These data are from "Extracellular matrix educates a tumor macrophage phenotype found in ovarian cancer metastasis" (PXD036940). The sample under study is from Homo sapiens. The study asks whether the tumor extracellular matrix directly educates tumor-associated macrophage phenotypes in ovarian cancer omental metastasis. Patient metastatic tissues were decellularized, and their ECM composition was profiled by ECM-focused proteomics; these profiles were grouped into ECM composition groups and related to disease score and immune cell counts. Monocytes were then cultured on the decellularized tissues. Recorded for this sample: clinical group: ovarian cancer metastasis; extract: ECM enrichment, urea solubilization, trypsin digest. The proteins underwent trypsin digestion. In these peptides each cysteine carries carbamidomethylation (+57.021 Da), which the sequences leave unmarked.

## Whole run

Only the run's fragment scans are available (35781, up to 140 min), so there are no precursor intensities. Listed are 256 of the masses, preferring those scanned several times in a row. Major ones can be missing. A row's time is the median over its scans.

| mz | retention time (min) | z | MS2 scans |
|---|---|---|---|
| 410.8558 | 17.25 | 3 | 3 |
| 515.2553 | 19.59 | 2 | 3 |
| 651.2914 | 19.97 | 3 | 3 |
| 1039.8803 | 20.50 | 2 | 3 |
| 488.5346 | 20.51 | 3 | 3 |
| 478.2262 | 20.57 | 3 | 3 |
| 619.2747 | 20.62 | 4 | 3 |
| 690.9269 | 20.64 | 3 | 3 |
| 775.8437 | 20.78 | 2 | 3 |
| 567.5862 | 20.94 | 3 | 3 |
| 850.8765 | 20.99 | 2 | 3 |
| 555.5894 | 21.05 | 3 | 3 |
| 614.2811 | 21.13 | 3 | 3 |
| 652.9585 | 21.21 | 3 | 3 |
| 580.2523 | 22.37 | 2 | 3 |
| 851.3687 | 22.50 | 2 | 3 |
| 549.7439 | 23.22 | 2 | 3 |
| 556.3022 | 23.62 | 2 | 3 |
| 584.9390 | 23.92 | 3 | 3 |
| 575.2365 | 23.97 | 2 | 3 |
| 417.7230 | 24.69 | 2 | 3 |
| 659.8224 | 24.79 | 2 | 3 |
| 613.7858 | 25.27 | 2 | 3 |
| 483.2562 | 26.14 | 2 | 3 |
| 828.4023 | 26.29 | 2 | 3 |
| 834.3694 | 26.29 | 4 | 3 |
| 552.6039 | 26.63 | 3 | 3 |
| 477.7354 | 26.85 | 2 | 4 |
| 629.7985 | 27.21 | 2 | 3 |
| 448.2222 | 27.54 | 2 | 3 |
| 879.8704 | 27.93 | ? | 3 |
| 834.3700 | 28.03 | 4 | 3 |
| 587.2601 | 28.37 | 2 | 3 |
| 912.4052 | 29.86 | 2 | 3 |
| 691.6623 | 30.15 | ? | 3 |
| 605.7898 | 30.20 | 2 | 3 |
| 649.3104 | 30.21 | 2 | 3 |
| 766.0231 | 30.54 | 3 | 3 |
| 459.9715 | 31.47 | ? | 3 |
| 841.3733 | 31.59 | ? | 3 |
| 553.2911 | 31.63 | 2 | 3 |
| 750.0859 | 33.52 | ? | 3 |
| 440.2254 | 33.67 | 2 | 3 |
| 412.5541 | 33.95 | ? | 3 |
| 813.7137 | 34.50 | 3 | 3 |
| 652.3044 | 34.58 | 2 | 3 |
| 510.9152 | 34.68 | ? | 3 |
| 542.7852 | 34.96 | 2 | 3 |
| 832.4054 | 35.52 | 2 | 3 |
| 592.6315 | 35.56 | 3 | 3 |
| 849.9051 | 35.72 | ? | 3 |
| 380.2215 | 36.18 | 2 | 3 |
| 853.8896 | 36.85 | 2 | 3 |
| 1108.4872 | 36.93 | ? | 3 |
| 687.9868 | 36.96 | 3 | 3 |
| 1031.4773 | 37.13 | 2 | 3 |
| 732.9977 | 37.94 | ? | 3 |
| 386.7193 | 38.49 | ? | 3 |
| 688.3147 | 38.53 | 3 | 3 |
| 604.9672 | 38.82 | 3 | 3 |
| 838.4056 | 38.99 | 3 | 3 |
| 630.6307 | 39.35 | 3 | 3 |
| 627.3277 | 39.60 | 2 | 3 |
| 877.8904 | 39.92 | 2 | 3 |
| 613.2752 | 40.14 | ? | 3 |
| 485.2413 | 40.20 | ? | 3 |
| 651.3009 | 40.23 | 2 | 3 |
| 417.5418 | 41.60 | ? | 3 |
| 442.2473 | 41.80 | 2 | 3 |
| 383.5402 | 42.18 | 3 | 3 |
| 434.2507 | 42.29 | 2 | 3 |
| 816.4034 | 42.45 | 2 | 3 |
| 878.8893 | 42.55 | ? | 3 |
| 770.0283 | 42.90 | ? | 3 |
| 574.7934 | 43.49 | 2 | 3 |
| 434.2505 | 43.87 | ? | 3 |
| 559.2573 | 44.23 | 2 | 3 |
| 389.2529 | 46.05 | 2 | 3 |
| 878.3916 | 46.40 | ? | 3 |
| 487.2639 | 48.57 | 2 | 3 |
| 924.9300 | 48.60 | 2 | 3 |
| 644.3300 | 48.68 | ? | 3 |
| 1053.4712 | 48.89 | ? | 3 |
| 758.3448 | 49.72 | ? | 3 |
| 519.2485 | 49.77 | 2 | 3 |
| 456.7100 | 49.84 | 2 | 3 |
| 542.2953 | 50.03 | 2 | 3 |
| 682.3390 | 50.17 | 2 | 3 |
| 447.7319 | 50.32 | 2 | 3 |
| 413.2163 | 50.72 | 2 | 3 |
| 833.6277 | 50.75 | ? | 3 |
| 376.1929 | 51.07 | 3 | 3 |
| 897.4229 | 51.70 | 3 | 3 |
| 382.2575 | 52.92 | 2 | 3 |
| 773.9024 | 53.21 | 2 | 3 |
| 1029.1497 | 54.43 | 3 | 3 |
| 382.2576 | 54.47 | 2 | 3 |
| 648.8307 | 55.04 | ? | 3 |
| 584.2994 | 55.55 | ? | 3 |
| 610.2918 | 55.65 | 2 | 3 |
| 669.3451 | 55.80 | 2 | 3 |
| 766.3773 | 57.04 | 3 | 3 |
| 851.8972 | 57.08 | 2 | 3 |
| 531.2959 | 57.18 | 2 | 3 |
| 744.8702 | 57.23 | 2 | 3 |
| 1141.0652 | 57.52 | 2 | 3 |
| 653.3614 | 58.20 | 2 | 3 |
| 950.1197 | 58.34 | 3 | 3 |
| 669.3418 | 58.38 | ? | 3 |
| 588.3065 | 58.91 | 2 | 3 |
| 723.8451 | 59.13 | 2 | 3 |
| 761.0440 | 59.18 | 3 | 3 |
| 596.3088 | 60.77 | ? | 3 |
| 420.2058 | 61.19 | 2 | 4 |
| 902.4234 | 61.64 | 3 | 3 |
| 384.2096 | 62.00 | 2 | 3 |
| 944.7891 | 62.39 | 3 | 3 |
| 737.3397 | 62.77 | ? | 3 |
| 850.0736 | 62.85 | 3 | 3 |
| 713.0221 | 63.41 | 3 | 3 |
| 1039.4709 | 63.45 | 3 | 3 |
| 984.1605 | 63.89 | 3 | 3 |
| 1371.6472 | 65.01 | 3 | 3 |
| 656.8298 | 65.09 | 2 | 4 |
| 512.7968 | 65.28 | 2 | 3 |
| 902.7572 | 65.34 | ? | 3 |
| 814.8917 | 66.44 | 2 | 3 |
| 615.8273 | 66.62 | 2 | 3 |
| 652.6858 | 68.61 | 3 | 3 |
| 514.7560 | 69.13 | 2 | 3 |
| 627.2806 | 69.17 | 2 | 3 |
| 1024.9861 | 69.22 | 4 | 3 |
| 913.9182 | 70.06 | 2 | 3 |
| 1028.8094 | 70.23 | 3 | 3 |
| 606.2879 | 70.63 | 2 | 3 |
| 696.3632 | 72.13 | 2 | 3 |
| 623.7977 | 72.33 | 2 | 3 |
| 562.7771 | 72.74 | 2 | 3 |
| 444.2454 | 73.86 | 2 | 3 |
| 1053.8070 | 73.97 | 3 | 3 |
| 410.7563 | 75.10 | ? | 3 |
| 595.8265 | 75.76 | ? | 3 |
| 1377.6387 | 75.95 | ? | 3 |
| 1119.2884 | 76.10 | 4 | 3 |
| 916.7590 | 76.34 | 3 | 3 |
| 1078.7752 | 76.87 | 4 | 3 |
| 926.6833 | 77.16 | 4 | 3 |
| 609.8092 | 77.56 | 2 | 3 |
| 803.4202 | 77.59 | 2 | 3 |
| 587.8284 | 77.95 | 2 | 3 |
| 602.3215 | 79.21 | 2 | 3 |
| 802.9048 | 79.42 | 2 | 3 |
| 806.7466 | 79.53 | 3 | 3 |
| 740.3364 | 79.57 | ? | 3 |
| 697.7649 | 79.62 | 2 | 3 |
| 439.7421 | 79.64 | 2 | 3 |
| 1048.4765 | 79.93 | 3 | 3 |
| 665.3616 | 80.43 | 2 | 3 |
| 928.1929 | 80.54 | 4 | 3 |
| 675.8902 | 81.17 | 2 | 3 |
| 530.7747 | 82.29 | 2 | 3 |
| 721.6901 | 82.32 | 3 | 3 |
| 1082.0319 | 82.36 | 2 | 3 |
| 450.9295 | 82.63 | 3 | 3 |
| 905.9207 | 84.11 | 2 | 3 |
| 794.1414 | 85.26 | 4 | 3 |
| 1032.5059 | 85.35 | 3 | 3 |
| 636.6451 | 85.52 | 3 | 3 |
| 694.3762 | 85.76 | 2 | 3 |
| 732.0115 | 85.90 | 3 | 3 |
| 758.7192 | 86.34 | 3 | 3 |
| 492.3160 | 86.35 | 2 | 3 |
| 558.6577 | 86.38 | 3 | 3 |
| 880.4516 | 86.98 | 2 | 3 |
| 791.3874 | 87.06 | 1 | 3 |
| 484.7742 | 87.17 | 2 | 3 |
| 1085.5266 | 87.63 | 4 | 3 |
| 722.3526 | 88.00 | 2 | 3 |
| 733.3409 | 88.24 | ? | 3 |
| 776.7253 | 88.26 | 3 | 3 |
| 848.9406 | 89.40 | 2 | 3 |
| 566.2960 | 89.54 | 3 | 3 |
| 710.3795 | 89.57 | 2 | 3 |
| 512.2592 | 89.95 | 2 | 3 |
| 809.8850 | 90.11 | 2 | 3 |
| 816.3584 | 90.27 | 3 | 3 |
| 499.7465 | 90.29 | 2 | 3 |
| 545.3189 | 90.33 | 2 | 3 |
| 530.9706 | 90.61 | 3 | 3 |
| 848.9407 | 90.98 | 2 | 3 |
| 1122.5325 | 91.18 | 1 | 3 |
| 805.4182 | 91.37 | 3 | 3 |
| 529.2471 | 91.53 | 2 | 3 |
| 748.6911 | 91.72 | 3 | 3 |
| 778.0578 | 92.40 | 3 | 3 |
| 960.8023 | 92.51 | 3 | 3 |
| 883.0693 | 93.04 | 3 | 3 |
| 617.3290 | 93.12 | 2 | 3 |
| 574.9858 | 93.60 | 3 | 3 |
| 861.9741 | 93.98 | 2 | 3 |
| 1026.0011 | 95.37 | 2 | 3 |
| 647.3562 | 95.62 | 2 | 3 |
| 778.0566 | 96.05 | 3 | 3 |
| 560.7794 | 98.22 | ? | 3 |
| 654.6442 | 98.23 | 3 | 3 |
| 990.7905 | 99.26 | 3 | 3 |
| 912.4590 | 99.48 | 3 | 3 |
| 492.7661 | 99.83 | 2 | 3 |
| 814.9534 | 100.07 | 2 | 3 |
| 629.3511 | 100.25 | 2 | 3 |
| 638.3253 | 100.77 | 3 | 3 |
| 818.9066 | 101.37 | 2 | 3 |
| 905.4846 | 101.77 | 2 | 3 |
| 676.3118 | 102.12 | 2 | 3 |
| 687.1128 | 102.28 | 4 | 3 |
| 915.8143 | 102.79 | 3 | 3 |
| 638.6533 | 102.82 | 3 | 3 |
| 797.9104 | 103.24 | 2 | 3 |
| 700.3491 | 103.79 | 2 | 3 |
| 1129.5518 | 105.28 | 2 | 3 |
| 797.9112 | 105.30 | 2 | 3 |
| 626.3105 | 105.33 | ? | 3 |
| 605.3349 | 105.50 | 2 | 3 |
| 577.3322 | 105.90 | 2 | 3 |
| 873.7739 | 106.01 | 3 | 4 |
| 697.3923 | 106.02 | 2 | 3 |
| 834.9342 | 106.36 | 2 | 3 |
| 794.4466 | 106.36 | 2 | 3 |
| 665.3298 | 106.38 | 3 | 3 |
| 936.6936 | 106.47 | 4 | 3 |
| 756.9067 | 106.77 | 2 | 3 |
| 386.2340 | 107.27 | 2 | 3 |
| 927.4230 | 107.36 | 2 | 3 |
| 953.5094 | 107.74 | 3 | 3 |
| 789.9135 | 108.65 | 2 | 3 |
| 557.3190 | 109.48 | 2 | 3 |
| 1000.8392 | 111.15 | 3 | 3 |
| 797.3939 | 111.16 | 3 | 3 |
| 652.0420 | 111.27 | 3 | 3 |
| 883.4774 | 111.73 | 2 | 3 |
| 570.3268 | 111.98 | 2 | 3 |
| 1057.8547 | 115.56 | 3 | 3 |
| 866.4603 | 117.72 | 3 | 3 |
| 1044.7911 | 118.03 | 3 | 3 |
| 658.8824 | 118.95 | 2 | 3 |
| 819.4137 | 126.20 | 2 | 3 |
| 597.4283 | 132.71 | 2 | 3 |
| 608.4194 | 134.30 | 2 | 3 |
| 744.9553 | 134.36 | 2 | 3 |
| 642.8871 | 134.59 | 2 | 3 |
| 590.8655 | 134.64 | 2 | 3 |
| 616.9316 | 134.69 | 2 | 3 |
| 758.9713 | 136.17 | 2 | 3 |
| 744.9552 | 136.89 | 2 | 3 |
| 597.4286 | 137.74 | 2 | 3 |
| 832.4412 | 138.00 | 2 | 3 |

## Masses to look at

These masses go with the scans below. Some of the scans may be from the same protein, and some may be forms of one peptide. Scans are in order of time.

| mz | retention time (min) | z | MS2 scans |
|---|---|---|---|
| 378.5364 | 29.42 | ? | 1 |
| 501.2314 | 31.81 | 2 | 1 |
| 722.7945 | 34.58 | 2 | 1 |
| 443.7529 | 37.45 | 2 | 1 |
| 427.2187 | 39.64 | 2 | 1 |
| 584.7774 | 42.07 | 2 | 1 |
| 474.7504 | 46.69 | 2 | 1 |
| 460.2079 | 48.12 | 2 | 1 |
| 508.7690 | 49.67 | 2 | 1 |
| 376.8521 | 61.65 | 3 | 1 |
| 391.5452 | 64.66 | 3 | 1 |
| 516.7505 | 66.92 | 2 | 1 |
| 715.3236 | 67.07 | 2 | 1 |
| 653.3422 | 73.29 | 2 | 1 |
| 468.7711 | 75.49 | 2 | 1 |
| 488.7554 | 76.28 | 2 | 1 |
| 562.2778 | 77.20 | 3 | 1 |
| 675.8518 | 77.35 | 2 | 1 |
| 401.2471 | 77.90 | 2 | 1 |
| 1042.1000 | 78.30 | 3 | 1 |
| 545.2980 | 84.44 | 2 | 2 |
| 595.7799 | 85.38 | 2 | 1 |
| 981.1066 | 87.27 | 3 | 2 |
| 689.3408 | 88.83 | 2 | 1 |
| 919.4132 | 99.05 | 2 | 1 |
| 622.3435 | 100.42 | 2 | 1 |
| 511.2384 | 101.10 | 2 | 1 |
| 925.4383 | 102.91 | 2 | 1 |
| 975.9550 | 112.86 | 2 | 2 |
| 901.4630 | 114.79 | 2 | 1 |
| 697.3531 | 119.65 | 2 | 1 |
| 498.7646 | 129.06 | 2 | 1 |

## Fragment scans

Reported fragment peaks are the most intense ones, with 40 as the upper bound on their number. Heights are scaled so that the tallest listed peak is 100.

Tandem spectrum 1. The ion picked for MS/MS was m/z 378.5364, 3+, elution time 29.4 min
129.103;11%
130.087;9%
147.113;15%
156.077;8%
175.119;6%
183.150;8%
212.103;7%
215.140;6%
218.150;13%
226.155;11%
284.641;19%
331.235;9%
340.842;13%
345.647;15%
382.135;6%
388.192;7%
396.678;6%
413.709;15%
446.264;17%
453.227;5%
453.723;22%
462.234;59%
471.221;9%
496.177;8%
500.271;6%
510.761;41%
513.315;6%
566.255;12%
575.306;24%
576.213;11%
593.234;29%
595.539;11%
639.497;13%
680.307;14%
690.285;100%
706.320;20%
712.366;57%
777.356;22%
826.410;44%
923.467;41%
Fragment assignments:
m/z 147.113: y1 +K
m/z 218.150: y2 +A
m/z 331.235: y3 +L
m/z 446.264: y4 +D
m/z 575.306: y5 +E
m/z 712.366: y6 +H
m/z 826.410: y7 +N
m/z 413.709: y7(2+)
m/z 923.467: y8 +P
m/z 462.234: y8(2+)
m/z 510.761: y9(2+) +P
m/z 340.842: y9(3+)
m/z 129.103: y1-H2O
m/z 130.087: y1-NH3
m/z 453.227: y8-H2O(2+)
m/z 453.723: y8-NH3(2+)
m/z 183.150: a2
m/z 212.103: int. PN
m/z 382.135: int. HED
m/z 593.234: int. PNHED
m/z 690.285: int. PPNHED
m/z 706.320: int. PNHEDL
Proposed sequence: LPPNHEDLAK (0.99)
From: Mast cell carboxypeptidase A (CPA3, P15088)

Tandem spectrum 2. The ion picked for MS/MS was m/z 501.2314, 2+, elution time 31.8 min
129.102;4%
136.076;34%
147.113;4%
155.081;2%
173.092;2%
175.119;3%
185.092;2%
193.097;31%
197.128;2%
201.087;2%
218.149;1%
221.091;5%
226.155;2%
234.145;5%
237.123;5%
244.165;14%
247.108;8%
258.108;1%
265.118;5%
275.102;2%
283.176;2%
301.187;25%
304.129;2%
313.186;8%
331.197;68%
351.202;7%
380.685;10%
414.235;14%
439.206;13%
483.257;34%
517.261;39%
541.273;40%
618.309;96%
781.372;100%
Fragment assignments:
m/z 147.113: y1 +K
m/z 234.145: y2 +S
m/z 331.197: y3 +P
m/z 517.261: y5 +GE
m/z 618.309: y6 +T
m/z 781.372: y7 +Y
m/z 221.091: b2 +GY
m/z 129.102: y1-H2O
m/z 313.186: y3-H2O
m/z 193.097: a2
m/z 185.092: int. PS
m/z 237.123: int. YT-CO
m/z 247.108: int. YT-H2O
m/z 265.118: int. YT
m/z 136.076: immonium Y
Proposed sequence: GYYTGEPSK (0.99)
From: Glutathione S-transferase 3, mitochondrial (MGST3, O14880)

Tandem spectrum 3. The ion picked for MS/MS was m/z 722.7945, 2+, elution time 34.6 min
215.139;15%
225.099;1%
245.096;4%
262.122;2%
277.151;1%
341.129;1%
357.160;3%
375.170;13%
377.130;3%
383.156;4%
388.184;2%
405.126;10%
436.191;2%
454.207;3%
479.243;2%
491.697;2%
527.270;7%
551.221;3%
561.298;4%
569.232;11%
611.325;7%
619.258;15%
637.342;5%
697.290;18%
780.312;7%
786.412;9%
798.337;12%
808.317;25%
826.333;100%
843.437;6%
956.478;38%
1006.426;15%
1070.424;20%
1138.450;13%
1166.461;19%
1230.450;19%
Fragment assignments:
m/z 215.139: y2 +PV
m/z 375.170: y3 +C
m/z 619.258: y5 +P(+15.99)M
m/z 225.099: b2 +HS
m/z 454.207: b4 +QT
m/z 569.232: b5 +D
m/z 697.290: b6 +Q
m/z 826.333: b7 +E
m/z 1070.424: b9 +P(+15.99)M
m/z 1230.450: b10 +C
m/z 357.160: y3-H2O
m/z 436.191: b4-H2O
m/z 551.221: b5-H2O
m/z 808.317: b7-H2O
m/z 798.337: a7
m/z 245.096: int. P(+15.99)M
m/z 405.126: int. P(+15.99)MC
Proposed sequence: HSQTDQEP(+15.99)MCPV (0.60) or HSQTDQEPM(+15.99)CPV (0.40)
Same sequence; the site is what is uncertain.
From: Collagen alpha-2(IV) chain (COL4A2, P08572)

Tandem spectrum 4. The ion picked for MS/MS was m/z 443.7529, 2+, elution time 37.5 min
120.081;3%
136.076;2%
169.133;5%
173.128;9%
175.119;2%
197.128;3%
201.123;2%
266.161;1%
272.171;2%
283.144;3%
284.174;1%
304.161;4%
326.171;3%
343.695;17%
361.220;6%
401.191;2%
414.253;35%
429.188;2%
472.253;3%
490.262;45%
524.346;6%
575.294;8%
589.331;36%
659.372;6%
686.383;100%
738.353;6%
Fragment assignments:
m/z 175.119: y1 +R
m/z 361.220: y3 +VS
m/z 490.262: y4 +E
m/z 589.331: y5 +V
m/z 686.383: y6 +P
m/z 343.695: y6(2+)
m/z 201.123: b2 +TV
m/z 472.253: y4-H2O
m/z 173.128: a2
m/z 169.133: int. VP-CO
m/z 197.128: int. VP
m/z 326.171: int. PVE
Proposed sequence: TVPVEVSR (0.99)
From: Clusterin (CLU, P10909)

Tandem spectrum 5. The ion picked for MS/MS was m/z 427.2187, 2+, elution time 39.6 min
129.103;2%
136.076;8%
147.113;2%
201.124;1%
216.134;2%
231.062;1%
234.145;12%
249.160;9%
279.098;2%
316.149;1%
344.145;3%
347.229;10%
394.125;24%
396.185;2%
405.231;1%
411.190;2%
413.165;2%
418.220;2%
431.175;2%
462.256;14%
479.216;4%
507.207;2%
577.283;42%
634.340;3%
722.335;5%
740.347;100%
Fragment assignments:
m/z 147.113: y1 +K
m/z 234.145: y2 +S
m/z 347.229: y3 +L
m/z 462.256: y4 +D
m/z 577.283: y5 +D
m/z 740.347: y6 +Y
m/z 507.207: b4
m/z 129.103: y1-H2O
m/z 216.134: y2-H2O
m/z 722.335: y6-H2O
m/z 249.160: a2
m/z 479.216: a4
m/z 201.124: int. LS
m/z 231.062: int. DD
m/z 279.098: int. YD
m/z 316.149: int. DLS
m/z 344.145: int. DDL
m/z 394.125: int. YDD
m/z 431.175: int. DDLS
m/z 136.076: immonium Y
Proposed sequence: IYDDLSK (0.99)
From: ATP synthase F(1) complex subunit alpha, mitochondrial (ATP5F1A, P25705)

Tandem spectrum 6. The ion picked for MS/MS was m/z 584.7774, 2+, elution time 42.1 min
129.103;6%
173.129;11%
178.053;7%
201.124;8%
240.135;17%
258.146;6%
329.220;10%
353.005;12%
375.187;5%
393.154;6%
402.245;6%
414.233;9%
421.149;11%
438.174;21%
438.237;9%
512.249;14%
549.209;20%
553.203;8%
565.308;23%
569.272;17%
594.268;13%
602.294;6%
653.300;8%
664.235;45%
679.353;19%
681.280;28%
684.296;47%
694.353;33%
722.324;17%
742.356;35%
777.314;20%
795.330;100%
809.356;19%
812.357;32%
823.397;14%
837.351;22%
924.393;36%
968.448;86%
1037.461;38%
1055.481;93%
Fragment assignments:
m/z 375.187: y3 +QDI
m/z 512.249: y4 +H
m/z 569.272: y5 +G
m/z 684.296: y6 +D
m/z 812.357: y7 +Q
m/z 968.448: y9 +GV
m/z 1055.481: y10 +S
m/z 201.124: b2 +LS
m/z 258.146: b3 +G
m/z 1037.461: b10
m/z 795.330: y7-NH3
m/z 240.135: b3-H2O
m/z 173.129: a2
m/z 438.174: int. QDGH
Proposed sequence: LSGVQDGHQDI (0.90)
From: Collagen alpha-1(XVIII) chain (COL18A1, P39060)

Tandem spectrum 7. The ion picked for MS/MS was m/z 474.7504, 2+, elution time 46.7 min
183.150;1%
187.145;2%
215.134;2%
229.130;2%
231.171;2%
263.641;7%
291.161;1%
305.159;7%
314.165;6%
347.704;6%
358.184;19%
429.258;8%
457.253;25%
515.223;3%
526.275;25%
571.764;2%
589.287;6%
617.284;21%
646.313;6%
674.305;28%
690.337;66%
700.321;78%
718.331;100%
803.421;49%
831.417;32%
Fragment assignments:
m/z 231.171: y2 +LV
m/z 358.184: b3 +RSN
m/z 457.253: b4 +V
m/z 229.130: b4(2+)
m/z 617.284: b5 +C
m/z 718.331: b6 +T
m/z 831.417: b7 +L
m/z 700.321: b6-H2O
m/z 429.258: a4
m/z 589.287: a5
m/z 690.337: a6
m/z 803.421: a7
Proposed sequence: RSNVCTLV (0.99)
From: Neutrophil elastase (ELANE, P08246)

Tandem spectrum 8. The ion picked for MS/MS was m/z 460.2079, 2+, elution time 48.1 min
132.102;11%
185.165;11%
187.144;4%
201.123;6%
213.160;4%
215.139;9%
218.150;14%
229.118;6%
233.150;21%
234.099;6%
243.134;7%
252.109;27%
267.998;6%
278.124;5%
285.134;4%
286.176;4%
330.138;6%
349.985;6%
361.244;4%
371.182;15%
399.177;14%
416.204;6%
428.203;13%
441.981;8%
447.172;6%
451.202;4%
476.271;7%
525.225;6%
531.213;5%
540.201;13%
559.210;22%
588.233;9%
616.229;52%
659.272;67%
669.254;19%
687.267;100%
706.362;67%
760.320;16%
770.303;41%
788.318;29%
Fragment assignments:
m/z 132.102: y1 +L
m/z 233.150: y2 +T
m/z 252.109: b3 +GGH
m/z 399.177: b4 +F
m/z 559.210: b5 +C
m/z 616.229: b6 +G
m/z 687.267: b7 +A
m/z 788.318: b8 +T
m/z 215.139: y2-H2O
m/z 286.176: y3-H2O
m/z 234.099: b3-H2O
m/z 669.254: b7-H2O
m/z 770.303: b8-H2O
m/z 371.182: a4
m/z 531.213: a5
m/z 588.233: a6
m/z 659.272: a7
m/z 760.320: a8
m/z 451.202: p-H2O(2+)
m/z 285.134: int. HF
Proposed sequence: GGHFCGATL (0.99)
From: Neutrophil elastase (ELANE, P08246)

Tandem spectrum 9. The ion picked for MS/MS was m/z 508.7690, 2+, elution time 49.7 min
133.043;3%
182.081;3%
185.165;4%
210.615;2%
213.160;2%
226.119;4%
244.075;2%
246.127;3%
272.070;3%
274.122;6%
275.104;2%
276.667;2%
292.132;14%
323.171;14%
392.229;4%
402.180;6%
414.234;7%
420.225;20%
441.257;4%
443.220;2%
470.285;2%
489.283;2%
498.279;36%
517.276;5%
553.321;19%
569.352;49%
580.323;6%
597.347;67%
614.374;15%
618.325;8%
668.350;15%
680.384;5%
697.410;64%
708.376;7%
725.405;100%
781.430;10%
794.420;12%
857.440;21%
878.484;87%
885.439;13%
Fragment assignments:
m/z 292.132: y2 +CL
m/z 441.257: b4
m/z 498.279: b5 +G
m/z 597.347: b6 +V
m/z 725.405: b7 +Q
m/z 885.439: b8 +C
m/z 443.220: b8(2+)
m/z 274.122: y2-H2O
m/z 402.180: y3-H2O
m/z 580.323: b6-NH3
m/z 708.376: b7-NH3
m/z 470.285: a5
m/z 569.352: a6
m/z 697.410: a7
m/z 857.440: a8
m/z 133.043: immonium C(cam)
Proposed sequence: RLGNGVQCL (0.99)
From: Neutrophil elastase (ELANE, P08246)

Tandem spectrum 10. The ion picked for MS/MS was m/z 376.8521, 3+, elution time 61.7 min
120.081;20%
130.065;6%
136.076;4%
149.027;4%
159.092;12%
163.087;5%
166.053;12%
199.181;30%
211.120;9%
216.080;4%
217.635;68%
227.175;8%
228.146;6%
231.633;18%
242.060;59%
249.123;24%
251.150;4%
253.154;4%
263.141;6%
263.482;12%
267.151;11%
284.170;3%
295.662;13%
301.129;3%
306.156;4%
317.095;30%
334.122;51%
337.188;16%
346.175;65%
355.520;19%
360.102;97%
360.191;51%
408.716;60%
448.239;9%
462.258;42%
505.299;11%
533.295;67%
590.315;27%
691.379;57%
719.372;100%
Fragment assignments:
m/z 166.053: y1 +M(+15.99)
m/z 228.146: b2 +AR
m/z 462.258: b4 +PH
m/z 231.633: b4(2+)
m/z 533.295: b5 +A
m/z 267.151: b5(2+)
m/z 719.372: b6 +W
m/z 360.191: b6(2+)
m/z 408.716: b7(2+) +P
m/z 249.123: y2-CH4SO
m/z 346.175: y3-CH4SO
m/z 211.120: b2-NH3
m/z 505.299: a5
m/z 691.379: a6
m/z 355.520: p-CH4SO(3+)
m/z 306.156: int. PHA
m/z 120.081: immonium F
m/z 159.092: immonium W
Proposed sequence: ARPHAWPFM(+15.99) (0.98)
From: Neutrophil elastase (ELANE, P08246)

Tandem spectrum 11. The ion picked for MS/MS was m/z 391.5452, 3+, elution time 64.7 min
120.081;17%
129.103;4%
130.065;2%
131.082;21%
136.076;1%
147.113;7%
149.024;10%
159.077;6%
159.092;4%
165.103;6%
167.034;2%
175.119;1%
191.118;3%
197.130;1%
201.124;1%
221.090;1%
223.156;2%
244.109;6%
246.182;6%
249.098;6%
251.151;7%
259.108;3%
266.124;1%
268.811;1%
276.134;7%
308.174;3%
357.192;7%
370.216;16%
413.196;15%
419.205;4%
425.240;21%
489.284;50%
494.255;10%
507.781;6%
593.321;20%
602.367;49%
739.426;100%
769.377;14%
Fragment assignments:
m/z 147.113: y1 +K
m/z 246.182: y2 +V
m/z 489.284: y4 +GW
m/z 602.367: y5 +L
m/z 739.426: y6 +H
m/z 370.216: y6(2+)
m/z 507.781: y8(2+) +FQ
m/z 159.077: b2 +SA
m/z 129.103: y1-H2O
m/z 131.082: a2
m/z 223.156: int. HL-CO
m/z 244.109: int. GW
m/z 251.151: int. HL
m/z 266.124: int. QH
m/z 276.134: int. FQ
m/z 308.174: int. HLG
m/z 357.192: int. LGW
m/z 413.196: int. FQH
m/z 494.255: int. HLGW
m/z 120.081: immonium F
m/z 159.092: immonium W
Proposed sequence: SAFQHLGWVK (0.99)
From: Glutathione S-transferase 3, mitochondrial (MGST3, O14880)

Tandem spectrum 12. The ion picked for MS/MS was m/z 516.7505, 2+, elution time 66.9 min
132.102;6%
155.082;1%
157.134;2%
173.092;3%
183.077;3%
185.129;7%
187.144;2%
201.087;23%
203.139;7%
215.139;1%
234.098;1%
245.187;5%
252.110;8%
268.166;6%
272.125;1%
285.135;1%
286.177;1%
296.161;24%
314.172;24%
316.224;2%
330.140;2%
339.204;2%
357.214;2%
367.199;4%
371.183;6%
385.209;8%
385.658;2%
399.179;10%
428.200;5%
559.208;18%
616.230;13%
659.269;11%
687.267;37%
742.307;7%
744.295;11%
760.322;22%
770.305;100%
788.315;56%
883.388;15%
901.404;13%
Compared with scan 8, the neutral mass is about 113.09 Da heavier. The peaks in common include scan 8's b3, b4, b5, b6, b7, b8 and y1.
Fragment assignments:
m/z 132.102: y1 +I
m/z 245.187: y2 +L
m/z 252.110: b3 +GGH
m/z 399.179: b4 +F
m/z 559.208: b5 +C
m/z 616.230: b6 +G
m/z 687.267: b7 +A
m/z 788.315: b8 +T
m/z 901.404: b9 +L
m/z 234.098: b3-H2O
m/z 770.305: b8-H2O
m/z 385.658: b8-H2O(2+)
m/z 883.388: b9-H2O
m/z 371.183: a4
m/z 659.269: a7
m/z 760.322: a8
m/z 155.082: int. AT-H2O
m/z 173.092: int. AT
m/z 187.144: int. TL-CO
m/z 215.139: int. TL
m/z 268.166: int. ATL-H2O
m/z 285.135: int. HF
m/z 286.177: int. ATL
Proposed sequence: GGHFCGATLI (0.99)
From: Neutrophil elastase (ELANE, P08246)

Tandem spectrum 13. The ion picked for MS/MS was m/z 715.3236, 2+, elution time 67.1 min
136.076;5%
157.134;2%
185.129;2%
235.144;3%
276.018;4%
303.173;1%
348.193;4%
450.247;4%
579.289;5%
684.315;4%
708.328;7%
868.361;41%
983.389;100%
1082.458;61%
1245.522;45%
Fragment assignments:
m/z 450.247: y3 +FQR
m/z 579.289: y4 +E
m/z 708.328: y5 +E
m/z 868.361: y6 +C
m/z 983.389: y7 +D
m/z 1082.458: y8 +V
m/z 1245.522: y9 +Y
m/z 185.129: b2 +AL
m/z 348.193: b3 +Y
m/z 157.134: a2
m/z 136.076: immonium Y
Proposed sequence: ALYVDCEEFQR (0.99)
From: Collagen alpha-1(XVIII) chain (COL18A1, P39060)

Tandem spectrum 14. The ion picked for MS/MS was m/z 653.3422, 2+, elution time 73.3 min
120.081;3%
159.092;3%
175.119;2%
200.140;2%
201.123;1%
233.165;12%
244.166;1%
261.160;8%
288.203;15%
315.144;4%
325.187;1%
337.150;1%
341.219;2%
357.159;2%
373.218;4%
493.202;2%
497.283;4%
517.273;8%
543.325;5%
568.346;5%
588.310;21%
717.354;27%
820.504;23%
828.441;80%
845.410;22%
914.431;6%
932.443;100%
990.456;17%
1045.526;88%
Fragment assignments:
m/z 175.119: y1 +R
m/z 288.203: y2 +L
m/z 517.273: y5 +GGD
m/z 588.310: y6 +A
m/z 717.354: y7 +E
m/z 845.410: y8 +Q
m/z 932.443: y9 +S
m/z 1045.526: y10 +L
m/z 261.160: b2 +FL
m/z 914.431: y9-H2O
m/z 233.165: a2
m/z 201.123: int. LS
m/z 120.081: immonium F
Proposed sequence: FLLSQEAGGDLR (0.99)
From: Integrin alpha-3 (ITGA3, P26006)

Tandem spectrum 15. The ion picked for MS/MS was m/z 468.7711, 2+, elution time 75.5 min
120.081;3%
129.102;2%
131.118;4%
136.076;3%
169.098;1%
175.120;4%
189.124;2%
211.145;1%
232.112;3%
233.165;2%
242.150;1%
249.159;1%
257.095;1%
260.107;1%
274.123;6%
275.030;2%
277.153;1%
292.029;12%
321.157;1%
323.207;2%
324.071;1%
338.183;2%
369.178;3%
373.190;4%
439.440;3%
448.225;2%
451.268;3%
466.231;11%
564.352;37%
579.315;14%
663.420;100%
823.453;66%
Fragment assignments:
m/z 175.120: y1 +R
m/z 338.183: y2 +Y
m/z 451.268: y3 +L
m/z 564.352: y4 +L
m/z 663.420: y5 +V
m/z 823.453: y6 +C
m/z 274.123: b2 +LC
m/z 373.190: b3 +V
m/z 321.157: y2-NH3
m/z 232.112: int. CV-CO
m/z 249.159: int. LY-CO
m/z 260.107: int. CV
m/z 277.153: int. LY
m/z 136.076: immonium Y
Proposed sequence: LCVLLYR (0.99)
From: Complement C1q subcomponent subunit C (C1QC, P02747)

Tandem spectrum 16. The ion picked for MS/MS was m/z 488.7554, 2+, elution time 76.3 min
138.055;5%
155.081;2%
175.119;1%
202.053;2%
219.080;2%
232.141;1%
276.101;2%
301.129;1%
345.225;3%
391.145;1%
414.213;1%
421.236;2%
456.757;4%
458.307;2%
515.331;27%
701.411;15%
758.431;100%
Fragment assignments:
m/z 175.119: y1 +R
m/z 232.141: y2 +G
m/z 345.225: y3 +L
m/z 458.307: y4 +L
m/z 515.331: y5 +G
m/z 701.411: y6 +W
m/z 758.431: y7 +G
m/z 219.080: b2 +AM(+15.99)
m/z 276.101: b3 +G
m/z 155.081: b2-CH4SO
m/z 456.757: p-CH4SO(2+)
m/z 301.129: int. GWG
m/z 391.145: int. M(+15.99)GW
m/z 414.213: int. GWGL
Proposed sequence: AM(+15.99)GWGLLGR (0.99)
From: Neutrophil elastase (ELANE, P08246)

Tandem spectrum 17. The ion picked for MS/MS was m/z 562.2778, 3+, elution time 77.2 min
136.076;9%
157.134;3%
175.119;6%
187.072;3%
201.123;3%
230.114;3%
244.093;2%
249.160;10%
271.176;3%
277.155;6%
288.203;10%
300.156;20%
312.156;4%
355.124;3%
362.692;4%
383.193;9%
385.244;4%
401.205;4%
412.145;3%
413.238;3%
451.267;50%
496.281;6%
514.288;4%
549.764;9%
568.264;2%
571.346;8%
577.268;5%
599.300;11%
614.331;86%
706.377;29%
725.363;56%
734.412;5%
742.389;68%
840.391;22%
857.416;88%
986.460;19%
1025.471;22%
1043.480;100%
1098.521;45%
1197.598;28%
Fragment assignments:
m/z 175.119: y1 +R
m/z 288.203: y2 +L
m/z 451.267: y3 +Y
m/z 614.331: y4 +Y
m/z 742.389: y5 +Q
m/z 857.416: y6 +D
m/z 986.460: y7 +E
m/z 1043.480: y8 +G
m/z 300.156: b3 +LAN(+0.98)
m/z 413.238: b4 +L
m/z 514.288: b5 +T
m/z 271.176: y2-NH3
m/z 725.363: y5-NH3
m/z 840.391: y6-NH3
m/z 1025.471: y8-H2O
m/z 577.268: y9-H2O(2+)
m/z 496.281: b5-H2O
m/z 157.134: a2
m/z 385.244: a4
m/z 187.072: int. AN(+0.98)
m/z 230.114: int. TQ
m/z 244.093: int. DQ
m/z 249.160: int. YL-CO
m/z 277.155: int. YL
m/z 401.205: int. AN(+0.98)LT
m/z 136.076: immonium Y
Proposed sequence: LAN(+0.98)LTQGEDQYYLR (0.95)
From: Clusterin (CLU, P10909)

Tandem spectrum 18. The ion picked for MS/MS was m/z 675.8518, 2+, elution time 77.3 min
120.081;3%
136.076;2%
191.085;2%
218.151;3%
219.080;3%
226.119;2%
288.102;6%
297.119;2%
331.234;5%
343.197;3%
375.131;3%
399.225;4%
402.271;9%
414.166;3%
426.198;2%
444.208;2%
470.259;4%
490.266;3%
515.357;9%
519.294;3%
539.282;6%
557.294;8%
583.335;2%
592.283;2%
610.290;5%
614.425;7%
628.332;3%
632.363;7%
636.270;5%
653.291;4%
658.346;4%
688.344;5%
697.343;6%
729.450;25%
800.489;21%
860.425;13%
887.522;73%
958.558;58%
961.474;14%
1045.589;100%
Fragment assignments:
m/z 218.151: y2 +AK
m/z 331.234: y3 +L
m/z 402.271: y4 +A
m/z 515.357: y5 +L
m/z 614.425: y6 +V
m/z 729.450: y7 +D
m/z 800.489: y8 +A
m/z 887.522: y9 +S
m/z 958.558: y10 +A
m/z 1045.589: y11 +S
m/z 288.102: b3-H2O
m/z 375.131: b4-H2O
m/z 191.085: int. SM-CO
m/z 219.080: int. SM
m/z 399.225: int. ADVL
Proposed sequence: SSMSASADVLALAK (0.99)
From: Cytochrome b-c1 complex subunit Rieske, mitochondrial (UQCRFS1, P47985) (or a close relative)

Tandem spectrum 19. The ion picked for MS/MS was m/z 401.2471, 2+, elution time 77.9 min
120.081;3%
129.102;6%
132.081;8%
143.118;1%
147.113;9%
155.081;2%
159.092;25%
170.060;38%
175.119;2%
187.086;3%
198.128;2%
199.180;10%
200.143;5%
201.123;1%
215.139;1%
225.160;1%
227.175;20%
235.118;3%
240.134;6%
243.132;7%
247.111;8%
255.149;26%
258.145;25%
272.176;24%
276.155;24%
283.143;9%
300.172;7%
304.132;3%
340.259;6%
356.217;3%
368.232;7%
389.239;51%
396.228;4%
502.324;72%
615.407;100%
Fragment assignments:
m/z 276.155: y3 +GTV
m/z 389.239: y4 +L
m/z 502.324: y5 +L
m/z 615.407: y6 +L
m/z 300.172: b2 +WL
m/z 201.123: y2-H2O
m/z 258.145: y3-H2O
m/z 272.176: a2
m/z 199.180: int. LL-CO
m/z 227.175: int. LL
m/z 340.259: int. LLL
m/z 159.092: immonium W
Proposed sequence: WLLLGTV (0.98)
From: Collagen alpha-2(IV) chain (COL4A2, P08572)

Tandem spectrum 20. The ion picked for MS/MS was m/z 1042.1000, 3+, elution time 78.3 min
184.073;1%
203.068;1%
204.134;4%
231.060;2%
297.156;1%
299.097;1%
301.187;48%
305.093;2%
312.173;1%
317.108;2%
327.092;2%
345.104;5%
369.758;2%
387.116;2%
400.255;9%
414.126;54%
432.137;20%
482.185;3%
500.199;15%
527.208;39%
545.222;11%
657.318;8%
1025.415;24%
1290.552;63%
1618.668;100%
Fragment assignments:
m/z 204.134: y2 +GK
m/z 301.187: y3 +P
m/z 400.255: y4 +V
m/z 1618.668: y14
m/z 1025.415: y18(2+)
m/z 1290.552: y23(2+)
m/z 231.060: b2 +DN(+0.98)
m/z 345.104: b3 +N
m/z 432.137: b4 +S
m/z 545.222: b5 +I
m/z 327.092: b3-H2O
m/z 414.126: b4-H2O
m/z 527.208: b5-H2O
m/z 203.068: a2
m/z 317.108: a3
m/z 305.093: int. CSG
Proposed sequence: DN(+0.98)NSIICSGLGDCVCGQCLCHTSDVPGK (0.75) or DNN(+0.98)SIICSGLGDCVCGQCLCHTSDVPGK (0.10)
Same sequence; the site is what is uncertain.
From: Integrin beta-2 (ITGB2, P05107)

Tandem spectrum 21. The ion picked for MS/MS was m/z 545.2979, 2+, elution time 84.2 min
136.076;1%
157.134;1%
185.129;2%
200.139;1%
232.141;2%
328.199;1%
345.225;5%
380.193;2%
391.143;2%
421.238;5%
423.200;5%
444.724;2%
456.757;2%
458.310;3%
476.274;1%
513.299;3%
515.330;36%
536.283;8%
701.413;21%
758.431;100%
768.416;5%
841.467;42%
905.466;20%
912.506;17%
Against scan 16, this peptide measures about 113.09 Da heavier. Shared peaks include scan 16's y2, y3, y4, y5, y6 and y7.
Fragment assignments:
m/z 232.141: y2 +GR
m/z 345.225: y3 +L
m/z 458.310: y4 +L
m/z 515.330: y5 +G
m/z 701.413: y6 +W
m/z 758.431: y7 +G
m/z 905.466: y8 +M(+15.99)
m/z 185.129: b2 +LA
m/z 328.199: y3-NH3
m/z 841.467: y8-CH4SO
m/z 444.724: y8-NH3(2+)
m/z 912.506: y9-CH4SO
m/z 157.134: a2
m/z 513.299: p-CH4SO(2+)
m/z 391.143: int. M(+15.99)GW
Proposed sequence: LAM(+15.99)GWGLLGR (0.99)
From: Neutrophil elastase (ELANE, P08246)

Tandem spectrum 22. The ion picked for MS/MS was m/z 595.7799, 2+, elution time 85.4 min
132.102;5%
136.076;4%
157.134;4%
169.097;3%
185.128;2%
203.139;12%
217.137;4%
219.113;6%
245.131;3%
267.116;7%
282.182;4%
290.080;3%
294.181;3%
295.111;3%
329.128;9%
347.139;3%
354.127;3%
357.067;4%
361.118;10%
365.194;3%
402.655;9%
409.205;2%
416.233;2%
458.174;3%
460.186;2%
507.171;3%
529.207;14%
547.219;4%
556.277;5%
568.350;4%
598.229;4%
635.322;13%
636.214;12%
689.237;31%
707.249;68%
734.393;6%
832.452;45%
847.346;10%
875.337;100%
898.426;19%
Fragment assignments:
m/z 132.102: y1 +I
m/z 203.139: y2 +A
m/z 347.139: b3 +CSV
m/z 507.171: b4 +C
m/z 636.214: b5 +E
m/z 707.249: b6 +A
m/z 875.337: b8 +PA
m/z 185.128: y2-H2O
m/z 329.128: b3-H2O
m/z 689.237: b6-H2O
m/z 847.346: a8
m/z 169.097: int. AP
m/z 282.182: int. PAI
m/z 290.080: int. CE
m/z 361.118: int. CEA
m/z 458.174: int. CEAP
m/z 460.186: int. VCEA
Proposed sequence: CSVCEAPAIAI (0.99)
From: Collagen alpha-2(IV) chain (COL4A2, P08572)

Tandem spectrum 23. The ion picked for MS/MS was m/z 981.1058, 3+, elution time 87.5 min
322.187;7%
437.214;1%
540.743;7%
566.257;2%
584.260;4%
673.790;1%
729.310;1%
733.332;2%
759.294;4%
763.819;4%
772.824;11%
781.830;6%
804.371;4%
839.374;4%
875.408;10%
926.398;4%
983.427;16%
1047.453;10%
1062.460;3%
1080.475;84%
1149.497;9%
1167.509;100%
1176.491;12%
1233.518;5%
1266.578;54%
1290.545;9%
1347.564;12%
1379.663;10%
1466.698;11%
Fragment assignments:
m/z 322.187: y2 +FR
m/z 437.214: y3 +D
m/z 566.257: y4 +E
m/z 839.374: y6 +CL
m/z 926.398: y7 +S
m/z 983.427: y8 +G
m/z 1080.475: y9 +P
m/z 540.743: y9(2+)
m/z 1167.509: y10 +S
m/z 584.260: y10(2+)
m/z 1266.578: y11 +V
m/z 1379.663: y12 +L
m/z 1466.698: y13 +S
m/z 733.332: b6
m/z 804.371: b7 +A
m/z 875.408: b8 +A
m/z 1047.453: b10 +GD
m/z 1176.491: b11 +E
m/z 1233.518: b12 +G
m/z 1290.545: b13 +G
m/z 1347.564: b14 +G
m/z 781.830: b16(2+) +QS
m/z 1062.460: y9-H2O
m/z 1149.497: y10-H2O
m/z 729.310: b15-H2O(2+)
m/z 772.824: b16-H2O(2+)
Proposed sequence: SFLM(+15.99)HTAAGDEGGGQSLVSPGSCLEDFR (0.95)
From: Collagen alpha-2(IV) chain (COL4A2, P08572)

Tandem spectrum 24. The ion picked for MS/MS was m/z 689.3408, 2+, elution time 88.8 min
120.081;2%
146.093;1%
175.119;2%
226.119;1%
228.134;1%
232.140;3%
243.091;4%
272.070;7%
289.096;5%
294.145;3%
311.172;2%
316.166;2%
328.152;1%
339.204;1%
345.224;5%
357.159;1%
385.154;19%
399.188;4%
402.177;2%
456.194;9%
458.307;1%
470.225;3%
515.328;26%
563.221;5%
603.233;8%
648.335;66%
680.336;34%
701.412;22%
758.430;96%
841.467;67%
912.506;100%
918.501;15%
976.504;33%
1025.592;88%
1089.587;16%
Relative to scan 21, the neutral mass is about 288.09 Da heavier. The peaks in common include that scan's y2, y3, y4, y5, y6 and y7.
Fragment assignments:
m/z 175.119: y1 +R
m/z 232.140: y2 +G
m/z 345.224: y3 +L
m/z 458.307: y4 +L
m/z 515.328: y5 +G
m/z 701.412: y6 +W
m/z 758.430: y7 +G
m/z 976.504: y9 +AM(+15.99)
m/z 1089.587: y10 +L
m/z 289.096: b2 +QC
m/z 402.177: b3 +L
m/z 841.467: y8-CH4SO
m/z 912.506: y9-CH4SO
m/z 1025.592: y10-CH4SO
m/z 272.070: b2-NH3
m/z 385.154: b3-NH3
m/z 456.194: b4-NH3
m/z 680.336: p-H2O(2+)
Proposed sequence: QCLAM(+15.99)GWGLLGR (0.99)
From: Neutrophil elastase (ELANE, P08246)

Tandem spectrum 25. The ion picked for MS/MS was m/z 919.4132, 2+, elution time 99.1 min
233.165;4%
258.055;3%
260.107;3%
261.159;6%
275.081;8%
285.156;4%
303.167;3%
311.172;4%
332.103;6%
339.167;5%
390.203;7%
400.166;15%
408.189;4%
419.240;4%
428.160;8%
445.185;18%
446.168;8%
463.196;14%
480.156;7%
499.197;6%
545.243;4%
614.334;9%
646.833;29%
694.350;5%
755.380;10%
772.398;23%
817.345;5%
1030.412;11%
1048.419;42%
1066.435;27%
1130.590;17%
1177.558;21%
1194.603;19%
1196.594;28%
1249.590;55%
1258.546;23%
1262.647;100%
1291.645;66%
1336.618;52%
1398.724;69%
Fragment assignments:
m/z 303.167: y3 +NGL
m/z 463.196: y4 +C
m/z 772.398: y7 +PLV
m/z 1066.435: b11
m/z 285.156: y3-H2O
m/z 445.185: y4-H2O
m/z 446.168: y4-NH3
m/z 545.243: y5-NH3
m/z 755.380: y7-NH3
m/z 339.167: b4-NH3
m/z 499.197: b5-NH3
m/z 817.345: b8-H2O
m/z 1048.419: b11-H2O
m/z 1258.546: b13-H2O
m/z 332.103: int. CNG
m/z 480.156: int. CFGD
Proposed sequence: QAGVCFGDSGSPLVCNGL (0.60) or other (0.40)
From: Neutrophil elastase (ELANE, P08246), if the peptide is right

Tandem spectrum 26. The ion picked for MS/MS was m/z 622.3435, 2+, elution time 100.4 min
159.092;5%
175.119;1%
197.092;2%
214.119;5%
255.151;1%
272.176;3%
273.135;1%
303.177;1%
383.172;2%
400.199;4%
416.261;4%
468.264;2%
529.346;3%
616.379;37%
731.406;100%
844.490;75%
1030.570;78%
Fragment assignments:
m/z 175.119: y1 +R
m/z 303.177: y2 +Q
m/z 416.261: y3 +I
m/z 529.346: y4 +I
m/z 616.379: y5 +S
m/z 731.406: y6 +D
m/z 844.490: y7 +I
m/z 1030.570: y8 +W
m/z 214.119: b2 +VN
m/z 400.199: b3 +W
m/z 197.092: b2-NH3
m/z 383.172: b3-NH3
m/z 159.092: immonium W
Proposed sequence: VNWIDSIIQR (0.99)
From: Neutrophil elastase (ELANE, P08246)

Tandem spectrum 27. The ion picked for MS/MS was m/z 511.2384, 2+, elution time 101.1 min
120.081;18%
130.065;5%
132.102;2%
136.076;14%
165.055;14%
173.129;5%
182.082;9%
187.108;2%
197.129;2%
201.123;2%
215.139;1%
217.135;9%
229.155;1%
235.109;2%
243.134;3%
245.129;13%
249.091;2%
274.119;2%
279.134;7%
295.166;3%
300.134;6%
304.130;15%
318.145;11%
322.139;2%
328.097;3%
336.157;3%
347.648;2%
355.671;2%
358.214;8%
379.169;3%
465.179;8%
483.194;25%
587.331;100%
Fragment assignments:
m/z 182.082: y1 +Y
m/z 295.166: y2 +L
m/z 235.109: b2 +FS
m/z 336.157: b3 +T
m/z 483.194: b4 +M(+15.99)
m/z 318.145: b3-H2O
m/z 465.179: b4-H2O
m/z 358.214: int. PFL
m/z 120.081: immonium F
m/z 136.076: immonium Y
Proposed sequence: FSTM(+15.99)PFLY (0.95)
From: Collagen alpha-2(IV) chain (COL4A2, P08572) (or a close relative)

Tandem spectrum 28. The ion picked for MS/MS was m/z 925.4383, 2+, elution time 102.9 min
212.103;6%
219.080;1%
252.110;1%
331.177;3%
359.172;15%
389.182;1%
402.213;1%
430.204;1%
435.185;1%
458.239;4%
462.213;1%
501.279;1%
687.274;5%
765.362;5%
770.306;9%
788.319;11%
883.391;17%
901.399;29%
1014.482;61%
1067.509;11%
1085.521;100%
Relative to scan 12, this peptide measures about 817.38 Da heavier. Shared peaks include that scan's b3, b7, b8 and b9.
Fragment assignments:
m/z 765.362: y7
m/z 252.110: b3 +GGH
m/z 687.274: b7
m/z 788.319: b8 +T
m/z 901.399: b9 +L
m/z 1014.482: b10 +I
m/z 1085.521: b11 +A
m/z 389.182: y4-H2O
m/z 770.306: b8-H2O
m/z 883.391: b9-H2O
m/z 1067.509: b11-H2O
m/z 212.103: int. PN
m/z 219.080: int. MS
m/z 359.172: int. PNF
m/z 458.239: int. PNFV
Proposed sequence: GGHFCGATLIAPNFVMSA (0.90)
From: Neutrophil elastase (ELANE, P08246)

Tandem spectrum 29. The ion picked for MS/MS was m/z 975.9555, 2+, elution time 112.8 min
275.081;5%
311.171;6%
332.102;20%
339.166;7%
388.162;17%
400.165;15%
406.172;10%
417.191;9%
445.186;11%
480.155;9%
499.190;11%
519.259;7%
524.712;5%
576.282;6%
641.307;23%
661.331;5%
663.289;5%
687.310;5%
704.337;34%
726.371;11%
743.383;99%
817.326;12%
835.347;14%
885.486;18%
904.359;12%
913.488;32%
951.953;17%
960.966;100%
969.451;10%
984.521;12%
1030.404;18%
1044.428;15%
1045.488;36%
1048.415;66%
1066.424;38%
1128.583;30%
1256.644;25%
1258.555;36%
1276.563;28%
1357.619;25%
Fragment assignments:
m/z 576.282: y5
m/z 885.486: y8 +PLV
m/z 663.289: b6
m/z 835.347: b8 +GD
m/z 1066.424: b11 +SGS
m/z 1276.563: b13 +PL
m/z 339.166: b4-NH3
m/z 817.326: b8-H2O
m/z 904.359: b9-H2O
m/z 1048.415: b11-H2O
m/z 1258.555: b13-H2O
m/z 1357.619: b14-H2O
m/z 332.102: int. CNG
m/z 388.162: int. AGVC
m/z 445.186: int. CNGL
m/z 480.155: int. CFGD
m/z 641.307: int. PLVCNG
Proposed sequence: QAGVCFGDSGSPLVCNGLI (0.90)
From: Neutrophil elastase (ELANE, P08246)

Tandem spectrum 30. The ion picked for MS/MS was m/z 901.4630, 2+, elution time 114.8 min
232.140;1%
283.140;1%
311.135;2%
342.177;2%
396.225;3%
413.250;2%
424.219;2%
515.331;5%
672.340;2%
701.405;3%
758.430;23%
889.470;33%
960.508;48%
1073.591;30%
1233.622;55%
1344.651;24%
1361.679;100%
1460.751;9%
Against scan 24, this peptide measures about 424.24 Da heavier. Shared peaks include that scan's y2, y5, y6 and y7.
Fragment assignments:
m/z 232.140: y2 +GR
m/z 515.331: y5 +GLL
m/z 701.405: y6 +W
m/z 758.430: y7 +G
m/z 889.470: y8 +M
m/z 960.508: y9 +A
m/z 1073.591: y10 +L
m/z 1233.622: y11 +C
m/z 1361.679: y12 +Q
m/z 1460.751: y13 +V
m/z 342.177: b4
m/z 1344.651: y12-NH3
m/z 424.219: b5-NH3
Proposed sequence: LGNGVQCLAMGWGLLGR (0.99)
From: Neutrophil elastase (ELANE, P08246)

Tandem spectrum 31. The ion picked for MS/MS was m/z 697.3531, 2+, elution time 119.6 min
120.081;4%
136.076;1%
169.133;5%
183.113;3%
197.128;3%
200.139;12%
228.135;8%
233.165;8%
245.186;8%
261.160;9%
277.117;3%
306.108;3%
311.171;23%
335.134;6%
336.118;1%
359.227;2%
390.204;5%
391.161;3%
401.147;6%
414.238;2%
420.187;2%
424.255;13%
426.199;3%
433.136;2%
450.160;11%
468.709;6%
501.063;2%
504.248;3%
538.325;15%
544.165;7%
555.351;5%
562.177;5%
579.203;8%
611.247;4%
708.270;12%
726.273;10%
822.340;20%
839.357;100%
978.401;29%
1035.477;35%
Fragment assignments:
m/z 245.186: y2 +LL
m/z 359.227: y3 +N
m/z 555.351: y5 +PV
m/z 261.160: b2 +IF
m/z 390.204: b3 +E
m/z 504.248: b4 +N
m/z 839.357: b7 +GYD
m/z 1035.477: b9 +PV
m/z 538.325: y5-NH3
m/z 233.165: a2
m/z 169.133: int. PV-CO
m/z 197.128: int. PV
m/z 200.139: int. NL-CO
m/z 228.135: int. NL
m/z 277.117: int. FE
m/z 311.171: int. PVN
m/z 335.134: int. NGY
m/z 336.118: int. GYD
m/z 391.161: int. FEN
m/z 424.255: int. PVNL
m/z 426.199: int. DPVN
m/z 450.160: int. NGYD
m/z 120.081: immonium F
m/z 136.076: immonium Y
Proposed sequence: IFENGYDPVNLL (0.99)
From: Neutrophil elastase (ELANE, P08246)

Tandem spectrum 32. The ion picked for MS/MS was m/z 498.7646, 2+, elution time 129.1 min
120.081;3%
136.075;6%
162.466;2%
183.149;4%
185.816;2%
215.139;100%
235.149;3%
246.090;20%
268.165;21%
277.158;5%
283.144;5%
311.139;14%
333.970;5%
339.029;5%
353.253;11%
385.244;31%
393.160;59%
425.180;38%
Fragment assignments: no ion series assigned
Proposed sequence: none found

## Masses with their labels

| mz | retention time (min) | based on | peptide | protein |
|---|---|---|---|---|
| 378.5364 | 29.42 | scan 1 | LPPNHEDLAK | CPA3 |
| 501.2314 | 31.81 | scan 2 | GYYTGEPSK | MGST3 |
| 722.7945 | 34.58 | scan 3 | HSQTDQEP(+15.99)MCPV (site uncertain) | COL4A2 |
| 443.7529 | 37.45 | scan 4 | TVPVEVSR | CLU |
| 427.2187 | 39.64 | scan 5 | IYDDLSK | ATP5F1A |
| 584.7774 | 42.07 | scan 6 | LSGVQDGHQDI | COL18A1 |
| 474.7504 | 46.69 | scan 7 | RSNVCTLV | ELANE |
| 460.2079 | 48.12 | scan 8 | GGHFCGATL | ELANE |
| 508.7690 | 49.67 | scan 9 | RLGNGVQCL | ELANE |
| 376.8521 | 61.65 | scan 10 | ARPHAWPFM(+15.99) | ELANE |
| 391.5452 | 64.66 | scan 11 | SAFQHLGWVK | MGST3 |
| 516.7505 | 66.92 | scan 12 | GGHFCGATLI | ELANE |
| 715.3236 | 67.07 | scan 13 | ALYVDCEEFQR | COL18A1 |
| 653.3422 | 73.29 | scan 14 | FLLSQEAGGDLR | ITGA3 |
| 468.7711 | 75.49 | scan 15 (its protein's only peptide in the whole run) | LCVLLYR | C1QC (rests on one peptide) |
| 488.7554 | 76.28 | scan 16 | AM(+15.99)GWGLLGR | ELANE |
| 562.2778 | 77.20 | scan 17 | LAN(+0.98)LTQGEDQYYLR | CLU |
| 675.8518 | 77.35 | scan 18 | SSMSASADVLALAK | UQCRFS1 (or a close relative) |
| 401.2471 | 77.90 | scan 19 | WLLLGTV | COL4A2 |
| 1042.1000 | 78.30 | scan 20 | DN(+0.98)NSIICSGLGDCVCGQCLCHTSDVPGK (site uncertain) | ITGB2 |
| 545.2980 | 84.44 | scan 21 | LAM(+15.99)GWGLLGR | ELANE |
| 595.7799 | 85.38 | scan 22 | CSVCEAPAIAI | COL4A2 |
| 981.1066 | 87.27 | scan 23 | SFLM(+15.99)HTAAGDEGGGQSLVSPGSCLEDFR | COL4A2 |
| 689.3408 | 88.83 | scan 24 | QCLAM(+15.99)GWGLLGR | ELANE |
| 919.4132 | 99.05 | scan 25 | QAGVCFGDSGSPLVCNGL (uncertain) | ELANE, if the peptide is right |
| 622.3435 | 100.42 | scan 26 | VNWIDSIIQR | ELANE |
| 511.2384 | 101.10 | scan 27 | FSTM(+15.99)PFLY | COL4A2 (or a close relative) |
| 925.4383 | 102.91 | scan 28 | GGHFCGATLIAPNFVMSA | ELANE |
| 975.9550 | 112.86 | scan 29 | QAGVCFGDSGSPLVCNGLI | ELANE |
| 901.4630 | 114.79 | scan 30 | LGNGVQCLAMGWGLLGR | ELANE |
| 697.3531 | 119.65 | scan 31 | IFENGYDPVNLL | ELANE |
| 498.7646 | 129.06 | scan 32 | unassigned | - |

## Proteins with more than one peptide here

- Scans 2 and 11: 2 peptides of Glutathione S-transferase 3, mitochondrial (MGST3, O14880). These scans cover residues 103-111 and 132-141 of its 152 residues.
- Scans 3, 19, 22, 23 and 27: 5 peptides of Collagen alpha-2(IV) chain (COL4A2, P08572). These scans cover residues 16-22, 1495-1506, 1541-1548, 1590-1600 and 1624-1651 of its 1712 residues. 1 of the peptides could also come from a close relative.
- Scans 4 and 17: 2 peptides of Clusterin (CLU, P10909). These scans cover residues 372-385 and 418-425 of its 449 residues.
- Scans 6 and 13: 2 peptides of Collagen alpha-1(XVIII) chain (COL18A1, P39060). These scans cover residues 540-550 and 590-600 of its 1754 residues.
- Scans 7, 8, 9, 10, 12, 16, 21, 24, 26, 28, 29, 30 and 31: 13 peptides of Neutrophil elastase (ELANE, P08246). These scans cover residues 36-44, 51-68, 104-115, 144-161, 183-190, 194-212 and 239-248 of its 267 residues. Scan 25 may belong here too.